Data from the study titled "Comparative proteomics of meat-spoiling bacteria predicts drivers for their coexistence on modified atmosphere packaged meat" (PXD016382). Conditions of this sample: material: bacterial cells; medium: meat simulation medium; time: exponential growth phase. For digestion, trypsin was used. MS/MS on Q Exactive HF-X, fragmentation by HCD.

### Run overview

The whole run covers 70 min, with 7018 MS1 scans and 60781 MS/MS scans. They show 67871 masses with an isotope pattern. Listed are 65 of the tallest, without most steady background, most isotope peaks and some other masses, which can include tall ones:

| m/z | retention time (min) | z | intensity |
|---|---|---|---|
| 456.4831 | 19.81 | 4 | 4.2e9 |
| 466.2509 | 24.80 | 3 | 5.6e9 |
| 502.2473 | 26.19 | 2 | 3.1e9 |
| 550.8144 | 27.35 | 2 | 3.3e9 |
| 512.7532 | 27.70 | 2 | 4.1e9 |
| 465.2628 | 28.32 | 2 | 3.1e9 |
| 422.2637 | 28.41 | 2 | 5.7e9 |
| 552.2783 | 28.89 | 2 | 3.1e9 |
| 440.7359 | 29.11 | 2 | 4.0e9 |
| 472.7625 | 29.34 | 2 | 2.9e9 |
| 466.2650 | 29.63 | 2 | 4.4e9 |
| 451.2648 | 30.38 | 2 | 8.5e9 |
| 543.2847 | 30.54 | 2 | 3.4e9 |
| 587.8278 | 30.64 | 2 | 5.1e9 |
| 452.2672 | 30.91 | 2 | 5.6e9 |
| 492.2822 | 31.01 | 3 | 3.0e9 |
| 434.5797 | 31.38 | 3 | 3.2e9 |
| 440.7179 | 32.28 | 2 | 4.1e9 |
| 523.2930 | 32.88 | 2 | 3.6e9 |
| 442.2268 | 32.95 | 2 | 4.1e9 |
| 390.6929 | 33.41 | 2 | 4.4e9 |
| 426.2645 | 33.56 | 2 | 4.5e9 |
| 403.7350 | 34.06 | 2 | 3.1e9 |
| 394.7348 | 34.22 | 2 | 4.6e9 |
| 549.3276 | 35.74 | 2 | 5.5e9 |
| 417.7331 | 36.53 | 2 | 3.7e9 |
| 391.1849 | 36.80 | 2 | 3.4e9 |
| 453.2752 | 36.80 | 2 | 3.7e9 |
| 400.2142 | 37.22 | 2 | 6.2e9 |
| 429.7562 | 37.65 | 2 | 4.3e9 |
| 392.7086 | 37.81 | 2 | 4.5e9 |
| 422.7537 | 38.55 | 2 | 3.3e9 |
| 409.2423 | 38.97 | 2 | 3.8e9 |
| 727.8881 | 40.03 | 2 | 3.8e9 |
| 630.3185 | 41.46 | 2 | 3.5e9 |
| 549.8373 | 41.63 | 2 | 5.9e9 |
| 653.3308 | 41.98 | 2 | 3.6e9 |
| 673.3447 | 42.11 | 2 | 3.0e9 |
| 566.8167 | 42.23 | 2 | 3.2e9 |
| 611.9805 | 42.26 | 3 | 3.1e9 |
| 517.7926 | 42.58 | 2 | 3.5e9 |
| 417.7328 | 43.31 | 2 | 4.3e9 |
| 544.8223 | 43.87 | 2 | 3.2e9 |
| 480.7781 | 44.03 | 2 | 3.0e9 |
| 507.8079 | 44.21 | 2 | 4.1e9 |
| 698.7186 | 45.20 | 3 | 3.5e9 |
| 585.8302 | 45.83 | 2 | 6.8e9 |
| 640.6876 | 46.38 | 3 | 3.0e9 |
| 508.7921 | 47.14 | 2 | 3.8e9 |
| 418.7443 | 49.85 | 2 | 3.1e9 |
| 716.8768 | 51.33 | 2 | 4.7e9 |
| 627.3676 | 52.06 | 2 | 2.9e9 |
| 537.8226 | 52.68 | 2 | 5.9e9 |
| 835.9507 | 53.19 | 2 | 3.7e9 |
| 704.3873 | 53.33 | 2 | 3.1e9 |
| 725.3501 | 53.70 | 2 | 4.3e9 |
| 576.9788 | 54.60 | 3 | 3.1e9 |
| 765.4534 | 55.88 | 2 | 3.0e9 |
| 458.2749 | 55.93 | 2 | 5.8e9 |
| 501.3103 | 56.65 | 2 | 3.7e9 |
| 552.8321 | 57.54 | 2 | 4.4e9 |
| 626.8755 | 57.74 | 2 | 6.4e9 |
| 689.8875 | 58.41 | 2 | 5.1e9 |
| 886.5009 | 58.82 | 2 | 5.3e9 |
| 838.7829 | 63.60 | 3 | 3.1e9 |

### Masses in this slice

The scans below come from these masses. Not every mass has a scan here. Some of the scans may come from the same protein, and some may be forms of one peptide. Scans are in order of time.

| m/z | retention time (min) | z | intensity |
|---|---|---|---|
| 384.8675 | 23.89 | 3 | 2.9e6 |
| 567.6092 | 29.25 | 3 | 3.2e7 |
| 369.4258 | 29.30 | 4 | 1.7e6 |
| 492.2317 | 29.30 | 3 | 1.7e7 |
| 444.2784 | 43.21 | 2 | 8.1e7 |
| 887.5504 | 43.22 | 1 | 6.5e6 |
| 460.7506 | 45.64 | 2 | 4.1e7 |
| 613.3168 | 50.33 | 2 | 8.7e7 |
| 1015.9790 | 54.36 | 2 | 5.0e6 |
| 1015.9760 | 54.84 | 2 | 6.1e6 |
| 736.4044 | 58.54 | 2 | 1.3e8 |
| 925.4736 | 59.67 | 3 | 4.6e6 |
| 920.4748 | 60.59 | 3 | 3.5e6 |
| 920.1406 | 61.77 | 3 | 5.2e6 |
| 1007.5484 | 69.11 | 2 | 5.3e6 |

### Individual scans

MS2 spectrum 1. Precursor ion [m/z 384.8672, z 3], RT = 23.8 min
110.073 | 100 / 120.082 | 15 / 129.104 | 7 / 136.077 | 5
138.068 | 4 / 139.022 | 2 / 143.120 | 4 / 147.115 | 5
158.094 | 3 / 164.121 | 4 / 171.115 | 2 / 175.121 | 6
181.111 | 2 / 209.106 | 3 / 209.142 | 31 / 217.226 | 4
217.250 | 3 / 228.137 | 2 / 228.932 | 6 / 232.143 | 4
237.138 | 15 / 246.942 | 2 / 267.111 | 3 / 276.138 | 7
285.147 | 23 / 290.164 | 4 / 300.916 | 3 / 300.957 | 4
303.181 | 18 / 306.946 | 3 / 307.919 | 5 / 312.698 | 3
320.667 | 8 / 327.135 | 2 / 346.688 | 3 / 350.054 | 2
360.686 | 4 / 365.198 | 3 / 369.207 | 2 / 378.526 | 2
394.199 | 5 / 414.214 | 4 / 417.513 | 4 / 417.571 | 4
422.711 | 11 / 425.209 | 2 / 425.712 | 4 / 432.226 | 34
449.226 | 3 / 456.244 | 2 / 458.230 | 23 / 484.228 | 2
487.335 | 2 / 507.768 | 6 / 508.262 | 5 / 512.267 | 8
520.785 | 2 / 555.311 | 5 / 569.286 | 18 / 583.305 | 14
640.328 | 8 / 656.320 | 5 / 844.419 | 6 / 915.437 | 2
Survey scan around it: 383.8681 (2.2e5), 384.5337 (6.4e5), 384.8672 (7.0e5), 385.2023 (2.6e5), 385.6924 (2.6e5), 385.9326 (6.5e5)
Sequence: HVAGFAHEAGR as its M+1 isotope (confidence 0.99)
Annotation: 110.073 H immonium, 120.082 F immonium, 143.120 int. VA-CO, 158.094 y1-NH3, 171.115 int. VA, 175.121 y1, 181.111 int. AH-CO, 209.106 int. AH, 209.142 a2, 228.137 int. VAG, 232.143 y2, 237.138 b2, 267.111 int. HE, 276.138 y5-H2O++, 285.147 y5++, 290.164 b3-H2O, 303.181 y3, 320.667 y6++, 360.686 b7++, 365.198 b4, 378.526 precursor-H2O+++, 394.199 y7++, 414.214 y4-H2O, 422.711 y8++, 425.209 b8++, 425.712 b8++ 13C, 432.226 y4, 449.226 y9-H2O++, 458.230 y9++, 507.768 y10++, 512.267 b5, 555.311 a6, 569.286 y5, 583.305 b6, 640.328 y6, 844.419 y8

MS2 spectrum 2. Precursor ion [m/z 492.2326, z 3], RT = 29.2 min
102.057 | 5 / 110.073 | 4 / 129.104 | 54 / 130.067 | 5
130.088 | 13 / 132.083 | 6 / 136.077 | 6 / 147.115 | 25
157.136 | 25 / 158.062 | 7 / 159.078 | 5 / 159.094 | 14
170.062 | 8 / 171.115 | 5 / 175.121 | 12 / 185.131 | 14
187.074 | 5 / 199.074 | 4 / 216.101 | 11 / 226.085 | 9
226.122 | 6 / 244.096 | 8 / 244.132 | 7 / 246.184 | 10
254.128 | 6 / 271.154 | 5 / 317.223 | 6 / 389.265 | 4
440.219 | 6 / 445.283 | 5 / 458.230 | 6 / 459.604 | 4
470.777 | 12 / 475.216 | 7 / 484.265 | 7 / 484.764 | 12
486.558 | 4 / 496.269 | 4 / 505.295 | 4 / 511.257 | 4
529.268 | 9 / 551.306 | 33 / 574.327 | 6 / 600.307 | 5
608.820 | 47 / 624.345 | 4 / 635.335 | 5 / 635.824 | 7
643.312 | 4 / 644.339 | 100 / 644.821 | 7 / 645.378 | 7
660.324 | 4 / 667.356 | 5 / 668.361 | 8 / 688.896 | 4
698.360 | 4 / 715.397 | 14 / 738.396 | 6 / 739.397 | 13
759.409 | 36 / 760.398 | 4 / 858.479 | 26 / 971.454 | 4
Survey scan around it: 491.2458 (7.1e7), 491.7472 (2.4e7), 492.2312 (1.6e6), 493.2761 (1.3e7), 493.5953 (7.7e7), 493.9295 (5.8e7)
Sequence: WDAVEKDDHTMK (confidence 0.60)
Annotation: 110.073 H immonium, 130.088 y1-NH3, 147.115 y1, 159.094 W immonium, 486.558 precursor-NH3+++

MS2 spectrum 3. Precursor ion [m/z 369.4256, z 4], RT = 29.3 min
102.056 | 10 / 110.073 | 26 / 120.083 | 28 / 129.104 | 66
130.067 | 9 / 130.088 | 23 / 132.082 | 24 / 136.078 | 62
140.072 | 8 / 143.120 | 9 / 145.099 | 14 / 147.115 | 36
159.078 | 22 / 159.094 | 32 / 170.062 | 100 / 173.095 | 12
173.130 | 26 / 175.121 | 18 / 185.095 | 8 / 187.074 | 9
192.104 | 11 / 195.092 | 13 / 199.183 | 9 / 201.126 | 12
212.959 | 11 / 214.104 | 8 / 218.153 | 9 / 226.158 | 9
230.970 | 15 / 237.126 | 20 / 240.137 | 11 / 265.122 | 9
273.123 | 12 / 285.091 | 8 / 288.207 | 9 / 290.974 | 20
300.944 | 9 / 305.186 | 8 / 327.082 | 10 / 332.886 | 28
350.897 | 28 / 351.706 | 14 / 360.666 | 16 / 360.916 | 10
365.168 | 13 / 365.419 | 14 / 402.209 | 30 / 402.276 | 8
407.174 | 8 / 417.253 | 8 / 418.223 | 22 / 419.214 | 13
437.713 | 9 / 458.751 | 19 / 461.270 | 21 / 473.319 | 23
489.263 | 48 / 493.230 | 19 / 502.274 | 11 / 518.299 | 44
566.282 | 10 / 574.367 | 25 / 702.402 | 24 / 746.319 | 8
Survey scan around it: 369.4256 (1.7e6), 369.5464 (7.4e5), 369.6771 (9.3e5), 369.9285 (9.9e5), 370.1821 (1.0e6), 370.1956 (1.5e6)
Sequence: WDAVEKDDHTMK (confidence 0.90)
Annotation: 102.056 E immonium, 110.073 H immonium, 129.104 y1-H2O, 130.088 y1-NH3, 147.115 y1, 159.094 W immonium, 365.168 precursor-NH3++++, 365.419 precursor-NH3++++ 13C, 437.713 y7++, 493.230 y8-H2O++, 746.319 y6

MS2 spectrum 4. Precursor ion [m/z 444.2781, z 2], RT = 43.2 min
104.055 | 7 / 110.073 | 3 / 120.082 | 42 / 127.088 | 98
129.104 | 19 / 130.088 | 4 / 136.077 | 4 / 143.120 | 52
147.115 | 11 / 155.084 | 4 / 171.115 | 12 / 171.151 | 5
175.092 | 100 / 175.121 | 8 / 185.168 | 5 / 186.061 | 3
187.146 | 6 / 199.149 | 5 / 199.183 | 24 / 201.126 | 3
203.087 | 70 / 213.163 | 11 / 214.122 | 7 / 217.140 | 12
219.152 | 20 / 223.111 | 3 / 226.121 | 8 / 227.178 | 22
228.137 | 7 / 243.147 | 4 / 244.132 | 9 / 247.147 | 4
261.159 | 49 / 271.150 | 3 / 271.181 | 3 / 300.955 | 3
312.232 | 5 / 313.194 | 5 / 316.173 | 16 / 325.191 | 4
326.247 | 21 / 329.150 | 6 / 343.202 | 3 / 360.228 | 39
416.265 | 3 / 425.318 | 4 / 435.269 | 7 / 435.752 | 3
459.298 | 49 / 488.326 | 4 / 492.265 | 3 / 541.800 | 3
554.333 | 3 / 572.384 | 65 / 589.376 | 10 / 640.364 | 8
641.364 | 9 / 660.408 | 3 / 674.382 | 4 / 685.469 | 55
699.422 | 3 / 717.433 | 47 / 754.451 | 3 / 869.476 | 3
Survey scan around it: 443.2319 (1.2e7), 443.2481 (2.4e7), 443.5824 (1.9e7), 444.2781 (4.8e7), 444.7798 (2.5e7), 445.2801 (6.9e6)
Sequence: AMIIVVNK (confidence 0.99)
Annotation: 104.055 M immonium, 129.104 y1-H2O, 130.088 y1-NH3, 147.115 y1, 175.092 a2, 185.168 int. IV-CO, 199.183 int. II-CO, 203.087 b2, 213.163 int. IV, 214.122 int. VN, 227.178 int. II, 243.147 y2-H2O, 244.132 y2-NH3, 261.159 y2, 312.232 int. IVV, 313.194 int. VVN, 316.173 b3, 326.247 int. IIV, 343.202 y3-NH3, 360.228 y3, 425.318 int. IIVV, 435.269 precursor-H2O++, 459.298 y4, 572.384 y5, 685.469 y6

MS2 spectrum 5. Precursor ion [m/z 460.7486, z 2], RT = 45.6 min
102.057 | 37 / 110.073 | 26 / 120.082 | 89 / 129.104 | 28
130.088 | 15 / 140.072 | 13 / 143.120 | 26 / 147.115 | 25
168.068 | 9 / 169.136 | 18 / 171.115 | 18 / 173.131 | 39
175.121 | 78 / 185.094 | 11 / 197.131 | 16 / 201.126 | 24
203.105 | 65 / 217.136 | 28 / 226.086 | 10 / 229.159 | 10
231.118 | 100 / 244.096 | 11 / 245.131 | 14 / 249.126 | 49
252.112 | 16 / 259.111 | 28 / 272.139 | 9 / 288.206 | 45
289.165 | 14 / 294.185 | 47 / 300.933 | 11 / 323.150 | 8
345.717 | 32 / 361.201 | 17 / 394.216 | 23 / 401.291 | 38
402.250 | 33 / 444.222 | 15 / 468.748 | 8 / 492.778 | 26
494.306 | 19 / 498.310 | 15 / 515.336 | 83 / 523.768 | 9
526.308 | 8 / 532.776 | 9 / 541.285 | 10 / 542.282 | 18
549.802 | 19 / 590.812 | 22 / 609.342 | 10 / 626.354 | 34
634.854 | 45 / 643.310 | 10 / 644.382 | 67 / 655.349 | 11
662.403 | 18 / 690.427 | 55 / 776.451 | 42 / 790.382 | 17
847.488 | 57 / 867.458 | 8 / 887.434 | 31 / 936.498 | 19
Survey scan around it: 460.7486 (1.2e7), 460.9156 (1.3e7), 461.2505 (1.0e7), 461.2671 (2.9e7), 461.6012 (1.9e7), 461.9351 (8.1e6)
Sequence: EFENLIR (confidence 0.90)
Annotation: 102.057 a1, 120.082 F immonium, 175.121 y1, 249.126 a2, 259.111 b2-H2O, 288.206 y2, 401.291 y3, 498.310 y4-NH3, 515.336 y4, 644.382 y5
Probable co-eluting peptide: IGINHANFLINR/3 at m/z 461.27, with 171.115 b2, 289.165 y2, 402.250 y3, 662.403 y5, 776.451 y6, 847.488 y7, 867.458 b8

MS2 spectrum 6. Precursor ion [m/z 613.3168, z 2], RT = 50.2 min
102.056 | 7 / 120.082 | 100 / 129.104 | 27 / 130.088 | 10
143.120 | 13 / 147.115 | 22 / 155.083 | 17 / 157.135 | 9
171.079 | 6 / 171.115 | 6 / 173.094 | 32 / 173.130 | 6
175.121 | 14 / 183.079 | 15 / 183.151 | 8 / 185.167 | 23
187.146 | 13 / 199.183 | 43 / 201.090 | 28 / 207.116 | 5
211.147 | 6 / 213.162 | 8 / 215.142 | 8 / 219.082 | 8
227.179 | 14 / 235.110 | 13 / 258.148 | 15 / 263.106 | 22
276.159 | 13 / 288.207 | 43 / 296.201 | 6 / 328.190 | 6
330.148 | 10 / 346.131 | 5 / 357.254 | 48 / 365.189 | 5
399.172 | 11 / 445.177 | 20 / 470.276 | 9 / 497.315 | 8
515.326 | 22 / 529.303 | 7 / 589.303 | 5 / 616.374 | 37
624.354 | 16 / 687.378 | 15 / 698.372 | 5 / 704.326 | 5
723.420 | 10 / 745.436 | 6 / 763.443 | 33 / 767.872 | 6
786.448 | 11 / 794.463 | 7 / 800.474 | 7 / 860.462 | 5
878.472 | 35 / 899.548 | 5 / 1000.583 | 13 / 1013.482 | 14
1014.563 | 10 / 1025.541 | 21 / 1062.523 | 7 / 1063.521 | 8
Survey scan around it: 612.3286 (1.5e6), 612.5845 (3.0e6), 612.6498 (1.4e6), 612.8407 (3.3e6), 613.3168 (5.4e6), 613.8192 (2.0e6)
Sequence: EAFDFTGTPIK (confidence 0.99)
Annotation: 102.056 a1, 120.082 F immonium, 129.104 y1-H2O, 130.088 y1-NH3, 147.115 y1, 173.094 a2, 183.079 b2-H2O, 183.151 int. PI-CO, 201.090 b2, 211.147 int. PI, 235.110 int. FD-CO, 263.106 int. FD, 330.148 b3-H2O, 357.254 y3, 445.177 b4-H2O, 497.315 y5-H2O, 515.326 y5, 616.374 y6, 745.436 y7-H2O, 763.443 y7, 860.462 y8-H2O, 878.472 y8, 1025.541 y9
Probable co-eluting peptide: LITLVSAPEGVK/2 at m/z 613.88, with 227.179 b2, 529.303 y5, 687.378 y7, 786.448 y8, 1000.583 y10

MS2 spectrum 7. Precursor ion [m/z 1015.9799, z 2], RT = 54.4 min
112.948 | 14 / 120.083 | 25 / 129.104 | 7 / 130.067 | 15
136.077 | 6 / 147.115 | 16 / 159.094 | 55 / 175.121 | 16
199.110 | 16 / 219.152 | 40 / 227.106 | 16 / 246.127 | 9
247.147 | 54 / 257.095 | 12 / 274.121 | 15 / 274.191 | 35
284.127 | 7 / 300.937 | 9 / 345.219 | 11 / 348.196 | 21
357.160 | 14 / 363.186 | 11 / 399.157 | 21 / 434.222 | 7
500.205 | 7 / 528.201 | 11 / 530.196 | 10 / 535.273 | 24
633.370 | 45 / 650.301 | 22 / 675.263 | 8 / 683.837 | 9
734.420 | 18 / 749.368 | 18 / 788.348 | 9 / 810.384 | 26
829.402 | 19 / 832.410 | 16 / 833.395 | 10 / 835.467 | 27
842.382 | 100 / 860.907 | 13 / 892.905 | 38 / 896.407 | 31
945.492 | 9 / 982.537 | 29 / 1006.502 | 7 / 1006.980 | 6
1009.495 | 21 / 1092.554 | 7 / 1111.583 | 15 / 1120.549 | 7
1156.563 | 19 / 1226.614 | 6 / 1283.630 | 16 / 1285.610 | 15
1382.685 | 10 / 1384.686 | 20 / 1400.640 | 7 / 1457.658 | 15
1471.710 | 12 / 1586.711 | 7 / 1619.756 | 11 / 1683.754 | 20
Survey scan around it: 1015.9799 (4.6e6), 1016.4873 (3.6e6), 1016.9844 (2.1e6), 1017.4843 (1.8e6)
Sequence: FVTPEGDEFIM(+15.99)VDTAGMR (confidence 0.99)
Annotation: 120.083 F immonium, 175.121 y1, 199.110 int. TP, 219.152 a2, 227.106 int. PE, 247.147 b2, 284.127 int. PEG, 348.196 b3, 363.186 y3, 399.157 int. PEGD, 434.222 y4, 528.201 int. PEGDE, 535.273 y5, 650.301 y6, 749.368 y7, 810.384 y15-CH4SO++, 832.410 y8-CH4SO, 842.382 y15++, 860.907 y16-CH4SO++, 892.905 y16++, 896.407 y8, 945.492 y9-CH4SO, 1006.980 precursor-H2O++, 1009.495 y9, 1156.563 y10, 1285.610 y11, 1400.640 y12, 1457.658 y13, 1586.711 y14, 1619.756 y15-CH4SO, 1683.754 y15

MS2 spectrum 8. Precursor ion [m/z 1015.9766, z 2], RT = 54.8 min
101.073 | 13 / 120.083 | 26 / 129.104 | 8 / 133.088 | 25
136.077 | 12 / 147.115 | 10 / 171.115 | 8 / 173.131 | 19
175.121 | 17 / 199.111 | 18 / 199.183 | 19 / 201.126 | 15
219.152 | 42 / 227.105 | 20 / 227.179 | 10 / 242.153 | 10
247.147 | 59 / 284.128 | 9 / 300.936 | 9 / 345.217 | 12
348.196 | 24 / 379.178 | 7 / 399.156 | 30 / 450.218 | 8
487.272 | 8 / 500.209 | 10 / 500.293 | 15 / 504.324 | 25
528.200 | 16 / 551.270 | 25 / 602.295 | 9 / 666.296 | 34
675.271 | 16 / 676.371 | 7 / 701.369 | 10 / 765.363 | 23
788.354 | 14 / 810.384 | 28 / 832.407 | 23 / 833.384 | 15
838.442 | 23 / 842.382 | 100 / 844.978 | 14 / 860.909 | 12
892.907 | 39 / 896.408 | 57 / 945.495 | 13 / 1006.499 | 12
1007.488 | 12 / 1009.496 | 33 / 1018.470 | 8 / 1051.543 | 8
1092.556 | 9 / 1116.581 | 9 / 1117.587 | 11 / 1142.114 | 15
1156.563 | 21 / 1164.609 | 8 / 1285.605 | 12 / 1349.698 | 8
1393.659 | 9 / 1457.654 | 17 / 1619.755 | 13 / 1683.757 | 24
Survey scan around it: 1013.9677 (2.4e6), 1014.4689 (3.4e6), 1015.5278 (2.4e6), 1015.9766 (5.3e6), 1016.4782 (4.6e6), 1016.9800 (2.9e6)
Same precursor as scan 7 and at about the same time. A modification may sit on another residue here, which would move the fragments between the two sites. The peaks in common include scan 7's y8, y9, y10, y11, y13, y15, y15++ and y16++.
Sequence: FVTPEGDEFIMVDTAGM(+15.99)R (confidence 0.99)
Annotation: 120.083 F immonium, 171.115 int. TP-CO, 173.131 int. VT-CO, 175.121 y1, 199.111 int. TP, 201.126 int. VT, 219.152 a2, 227.105 int. PE, 247.147 b2, 284.128 int. PEG, 348.196 b3, 379.178 y3, 399.156 int. PEGD, 450.218 y4, 487.272 y5-CH4SO, 528.200 int. PEGDE, 551.270 y5, 602.295 y6-CH4SO, 666.296 y6, 675.271 int. PEGDEF, 701.369 y7-CH4SO, 765.363 y7, 810.384 y15-CH4SO++, 832.407 y8-CH4SO, 833.384 y15-H2O++, 842.382 y15++, 860.909 y16-CH4SO++, 892.907 y16++, 896.408 y8, 945.495 y9-CH4SO, 1009.496 y9, 1156.563 y10, 1285.605 y11, 1393.659 y13-CH4SO, 1457.654 y13, 1619.755 y15-CH4SO, 1683.757 y15

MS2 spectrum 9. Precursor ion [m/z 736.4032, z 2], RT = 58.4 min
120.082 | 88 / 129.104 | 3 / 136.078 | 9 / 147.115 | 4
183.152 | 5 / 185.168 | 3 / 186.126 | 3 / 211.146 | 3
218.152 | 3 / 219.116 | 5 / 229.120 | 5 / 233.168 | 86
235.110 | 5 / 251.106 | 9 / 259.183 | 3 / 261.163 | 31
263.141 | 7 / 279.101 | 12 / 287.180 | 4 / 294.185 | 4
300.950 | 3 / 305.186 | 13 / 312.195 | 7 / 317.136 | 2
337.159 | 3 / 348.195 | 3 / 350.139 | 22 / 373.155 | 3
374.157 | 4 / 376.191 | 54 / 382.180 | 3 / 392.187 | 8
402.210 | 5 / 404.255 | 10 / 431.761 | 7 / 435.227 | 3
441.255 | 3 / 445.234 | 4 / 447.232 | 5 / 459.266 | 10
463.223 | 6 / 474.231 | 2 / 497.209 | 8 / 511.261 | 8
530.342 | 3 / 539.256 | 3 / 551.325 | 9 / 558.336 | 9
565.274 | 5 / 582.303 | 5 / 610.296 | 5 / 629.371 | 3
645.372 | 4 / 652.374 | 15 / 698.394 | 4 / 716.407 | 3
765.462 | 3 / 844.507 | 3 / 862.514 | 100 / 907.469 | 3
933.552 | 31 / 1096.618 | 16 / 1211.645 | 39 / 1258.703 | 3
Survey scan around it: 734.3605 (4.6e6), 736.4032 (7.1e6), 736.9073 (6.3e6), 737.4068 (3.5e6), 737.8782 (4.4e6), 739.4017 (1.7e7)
Sequence: FLDYAPITFVSAK (confidence 0.99)
Annotation: 120.082 F immonium, 129.104 y1-H2O, 136.078 Y immonium, 147.115 y1, 183.152 int. PI-CO, 211.146 int. PI, 218.152 y2, 229.120 int. LD, 233.168 a2, 235.110 int. YA, 251.106 int. DY-CO, 261.163 b2, 279.101 int. DY, 294.185 int. PIT-H2O, 305.186 y3, 312.195 int. PIT, 348.195 a3, 350.139 int. DYA, 376.191 b3, 392.187 int. LDY, 404.255 y4, 431.761 y8++, 435.227 int. TFVS, 459.266 int. PITF, 463.223 int. LDYA, 511.261 a4, 539.256 b4, 551.325 y5, 558.336 int. PITFV, 582.303 a5, 610.296 b5, 645.372 int. PITFVS, 652.374 y6, 765.462 y7, 844.507 y8-H2O, 862.514 y8, 933.552 y9, 1096.618 y10, 1211.645 y11

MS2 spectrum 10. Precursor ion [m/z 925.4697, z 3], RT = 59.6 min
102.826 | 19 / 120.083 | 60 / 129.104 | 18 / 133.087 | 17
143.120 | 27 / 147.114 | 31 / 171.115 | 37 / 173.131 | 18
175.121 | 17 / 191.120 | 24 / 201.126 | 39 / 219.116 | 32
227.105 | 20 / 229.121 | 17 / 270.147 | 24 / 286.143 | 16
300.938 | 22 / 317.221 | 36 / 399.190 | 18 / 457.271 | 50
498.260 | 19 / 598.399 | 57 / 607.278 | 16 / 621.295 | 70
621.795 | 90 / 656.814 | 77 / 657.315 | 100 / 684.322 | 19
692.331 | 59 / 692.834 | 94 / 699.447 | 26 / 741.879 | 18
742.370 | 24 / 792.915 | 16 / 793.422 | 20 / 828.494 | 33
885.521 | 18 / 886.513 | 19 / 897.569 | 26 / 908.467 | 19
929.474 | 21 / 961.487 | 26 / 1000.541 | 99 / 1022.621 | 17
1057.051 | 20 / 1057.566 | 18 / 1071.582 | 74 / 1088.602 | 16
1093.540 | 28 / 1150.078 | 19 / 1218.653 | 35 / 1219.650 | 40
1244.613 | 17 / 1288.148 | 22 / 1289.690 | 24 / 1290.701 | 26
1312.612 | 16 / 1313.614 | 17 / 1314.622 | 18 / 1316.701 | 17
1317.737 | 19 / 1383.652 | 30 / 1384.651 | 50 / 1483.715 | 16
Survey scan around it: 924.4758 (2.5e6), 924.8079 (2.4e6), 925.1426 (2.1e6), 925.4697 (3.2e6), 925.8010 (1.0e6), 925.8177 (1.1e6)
Sequence: ISSSTLNDVIM(+15.99)DAIAINPTPSDN(+0.98)GRR (confidence 0.35); else ISSSTLNDVIM(+15.99)DAIAIN(+0.98)PTPSDNGRR (confidence 0.05)
The site of the modification is ambiguous.
Annotation for the leading candidate: 173.131 a2, 175.121 y1, 201.126 b2, 270.147 b3-H2O, 741.879 y14++, 929.474 y17++, 1093.540 y20++, 1150.078 y21++

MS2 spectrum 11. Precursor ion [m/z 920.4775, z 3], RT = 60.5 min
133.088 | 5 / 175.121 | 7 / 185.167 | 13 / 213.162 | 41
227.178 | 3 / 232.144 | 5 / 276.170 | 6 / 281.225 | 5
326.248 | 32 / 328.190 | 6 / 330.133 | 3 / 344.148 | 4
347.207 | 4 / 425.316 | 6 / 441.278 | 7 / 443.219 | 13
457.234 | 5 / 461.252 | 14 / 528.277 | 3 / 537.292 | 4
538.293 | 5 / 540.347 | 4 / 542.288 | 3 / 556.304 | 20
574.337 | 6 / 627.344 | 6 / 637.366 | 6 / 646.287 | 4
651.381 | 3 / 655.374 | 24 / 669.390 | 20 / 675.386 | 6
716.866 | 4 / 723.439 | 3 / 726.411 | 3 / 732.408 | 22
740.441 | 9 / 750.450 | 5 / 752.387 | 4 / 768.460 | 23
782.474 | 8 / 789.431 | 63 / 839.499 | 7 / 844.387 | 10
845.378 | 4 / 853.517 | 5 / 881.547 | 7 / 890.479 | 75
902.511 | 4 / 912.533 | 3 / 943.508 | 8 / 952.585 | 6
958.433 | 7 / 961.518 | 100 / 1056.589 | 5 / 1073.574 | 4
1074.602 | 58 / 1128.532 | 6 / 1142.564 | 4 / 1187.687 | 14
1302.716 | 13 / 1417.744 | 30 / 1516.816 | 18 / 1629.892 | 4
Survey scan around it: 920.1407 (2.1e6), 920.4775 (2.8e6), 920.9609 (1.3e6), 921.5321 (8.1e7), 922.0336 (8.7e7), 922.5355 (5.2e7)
Sequence: RISSSTLNDVIMDAIAINPTPSDN(+0.98)GR as its M+1 isotope (confidence 0.25)
Annotation: 175.121 y1, 232.144 y2, 537.292 b10++, 646.287 y6, 716.866 b13++, 752.387 b14++, 844.387 y8, 958.433 y9, 1073.574 b10, 1142.564 y11

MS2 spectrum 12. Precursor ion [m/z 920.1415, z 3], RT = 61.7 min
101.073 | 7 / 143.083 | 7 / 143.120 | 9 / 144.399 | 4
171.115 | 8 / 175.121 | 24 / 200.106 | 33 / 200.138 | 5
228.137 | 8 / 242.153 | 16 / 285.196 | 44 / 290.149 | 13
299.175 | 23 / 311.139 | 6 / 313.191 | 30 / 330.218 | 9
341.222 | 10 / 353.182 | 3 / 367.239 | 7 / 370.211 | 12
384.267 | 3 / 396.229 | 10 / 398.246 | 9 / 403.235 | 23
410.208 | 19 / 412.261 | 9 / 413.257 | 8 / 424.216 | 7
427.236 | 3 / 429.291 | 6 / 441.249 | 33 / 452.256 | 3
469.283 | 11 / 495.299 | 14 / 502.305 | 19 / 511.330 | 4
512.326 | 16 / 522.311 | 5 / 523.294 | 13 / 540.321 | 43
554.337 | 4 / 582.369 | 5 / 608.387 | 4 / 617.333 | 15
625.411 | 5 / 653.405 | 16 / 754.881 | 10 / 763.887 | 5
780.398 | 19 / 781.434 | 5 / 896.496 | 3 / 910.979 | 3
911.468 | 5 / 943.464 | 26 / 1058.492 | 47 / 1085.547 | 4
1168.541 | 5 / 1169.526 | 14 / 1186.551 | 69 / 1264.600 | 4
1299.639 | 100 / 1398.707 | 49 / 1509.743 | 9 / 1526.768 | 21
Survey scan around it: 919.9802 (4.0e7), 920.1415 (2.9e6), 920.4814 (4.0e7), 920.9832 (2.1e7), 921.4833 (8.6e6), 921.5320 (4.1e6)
Sequence: ISSSTLNDVIMDAIAINPTPSDN(+0.98)GRR (confidence 0.25); else ISSSTLN(+0.98)DVIMDAIAINPTPSDNGRR (confidence 0.10)
The site of the modification is ambiguous.
Annotation for the leading candidate: 175.121 y1, 1085.547 y20++

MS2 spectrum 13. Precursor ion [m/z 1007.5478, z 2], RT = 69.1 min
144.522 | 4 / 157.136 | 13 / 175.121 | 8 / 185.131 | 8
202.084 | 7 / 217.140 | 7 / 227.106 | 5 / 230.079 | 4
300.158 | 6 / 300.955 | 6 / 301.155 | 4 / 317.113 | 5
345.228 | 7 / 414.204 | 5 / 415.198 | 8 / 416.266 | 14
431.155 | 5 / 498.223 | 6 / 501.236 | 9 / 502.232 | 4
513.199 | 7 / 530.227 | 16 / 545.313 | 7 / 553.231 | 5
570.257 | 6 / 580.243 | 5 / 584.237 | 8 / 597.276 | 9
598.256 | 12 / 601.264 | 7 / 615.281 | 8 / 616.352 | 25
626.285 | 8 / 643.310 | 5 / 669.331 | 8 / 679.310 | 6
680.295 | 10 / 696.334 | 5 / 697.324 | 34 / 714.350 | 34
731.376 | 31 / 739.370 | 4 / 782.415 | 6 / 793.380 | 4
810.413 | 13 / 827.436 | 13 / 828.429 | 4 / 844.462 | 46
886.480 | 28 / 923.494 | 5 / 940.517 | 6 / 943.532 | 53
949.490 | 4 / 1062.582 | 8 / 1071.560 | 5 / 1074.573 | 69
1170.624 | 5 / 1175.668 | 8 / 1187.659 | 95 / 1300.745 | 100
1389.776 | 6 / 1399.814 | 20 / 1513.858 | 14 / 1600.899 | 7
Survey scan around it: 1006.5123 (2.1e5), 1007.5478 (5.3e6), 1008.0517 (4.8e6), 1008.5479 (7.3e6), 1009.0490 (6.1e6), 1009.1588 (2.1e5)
Sequence: AIDNSNVILMVIDAEAGIR (confidence 0.99)
Annotation: 157.136 a2, 175.121 y1, 185.131 b2, 202.084 int. NS, 230.079 int. DN, 300.158 b3, 301.155 int. SNV, 317.113 int. DNS, 345.228 y3, 414.204 b4, 415.198 int. NSNV, 416.266 y4, 431.155 int. DNSN, 501.236 b5, 545.313 y5, 598.256 b6-NH3, 615.281 b6, 616.352 y6, 696.334 b7-H2O, 697.324 b7-NH3, 714.350 b7, 731.376 y7, 810.413 b8-NH3, 827.436 b8, 844.462 y8, 923.494 b9-NH3, 940.517 b9, 943.532 y9, 1071.560 b10, 1074.573 y10, 1170.624 b11, 1187.659 y11, 1300.745 y12, 1399.814 y13, 1513.858 y14, 1600.899 y15

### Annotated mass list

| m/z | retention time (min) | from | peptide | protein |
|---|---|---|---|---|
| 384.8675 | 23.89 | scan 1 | HVAGFAHEAGR as its M+1 isotope | der |
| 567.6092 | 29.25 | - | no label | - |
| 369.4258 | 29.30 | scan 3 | WDAVEKDDHTMK | der |
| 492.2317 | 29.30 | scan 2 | WDAVEKDDHTMK (uncertain) | der, if the peptide is right |
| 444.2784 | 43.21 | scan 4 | AMIIVVNK | der |
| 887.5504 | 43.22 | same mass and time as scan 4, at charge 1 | AMIIVVNK | der |
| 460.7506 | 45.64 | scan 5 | EFENLIR | der |
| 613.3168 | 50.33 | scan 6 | EAFDFTGTPIK | der |
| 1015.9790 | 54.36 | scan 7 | FVTPEGDEFIM(+15.99)VDTAGMR | der |
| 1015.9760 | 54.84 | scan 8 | FVTPEGDEFIMVDTAGM(+15.99)R | der |
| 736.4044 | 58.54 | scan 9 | FLDYAPITFVSAK | der |
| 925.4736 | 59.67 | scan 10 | ISSSTLNDVIM(+15.99)DAIAINPTPSDN(+0.98)GRR (only a guess) | der, if the peptide is right |
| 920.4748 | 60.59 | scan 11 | RISSSTLNDVIMDAIAINPTPSDN(+0.98)GR as its M+1 isotope (only a guess) | der, if the peptide is right |
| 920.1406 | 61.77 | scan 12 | ISSSTLNDVIMDAIAINPTPSDN(+0.98)GRR (only a guess) | der, if the peptide is right |
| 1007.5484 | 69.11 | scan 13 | AIDNSNVILMVIDAEAGIR | der |

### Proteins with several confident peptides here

- Scans 1, 3, 4, 5, 6, 7, 8, 9 and 13: 8 peptides of GTPase Der (der, A0AB35G1F9). These scans cover residues 218-235, 255-273, 278-315, 320-332 and 420-430 of its 437 residues. Scans 2, 10, 11 and 12 may belong here too.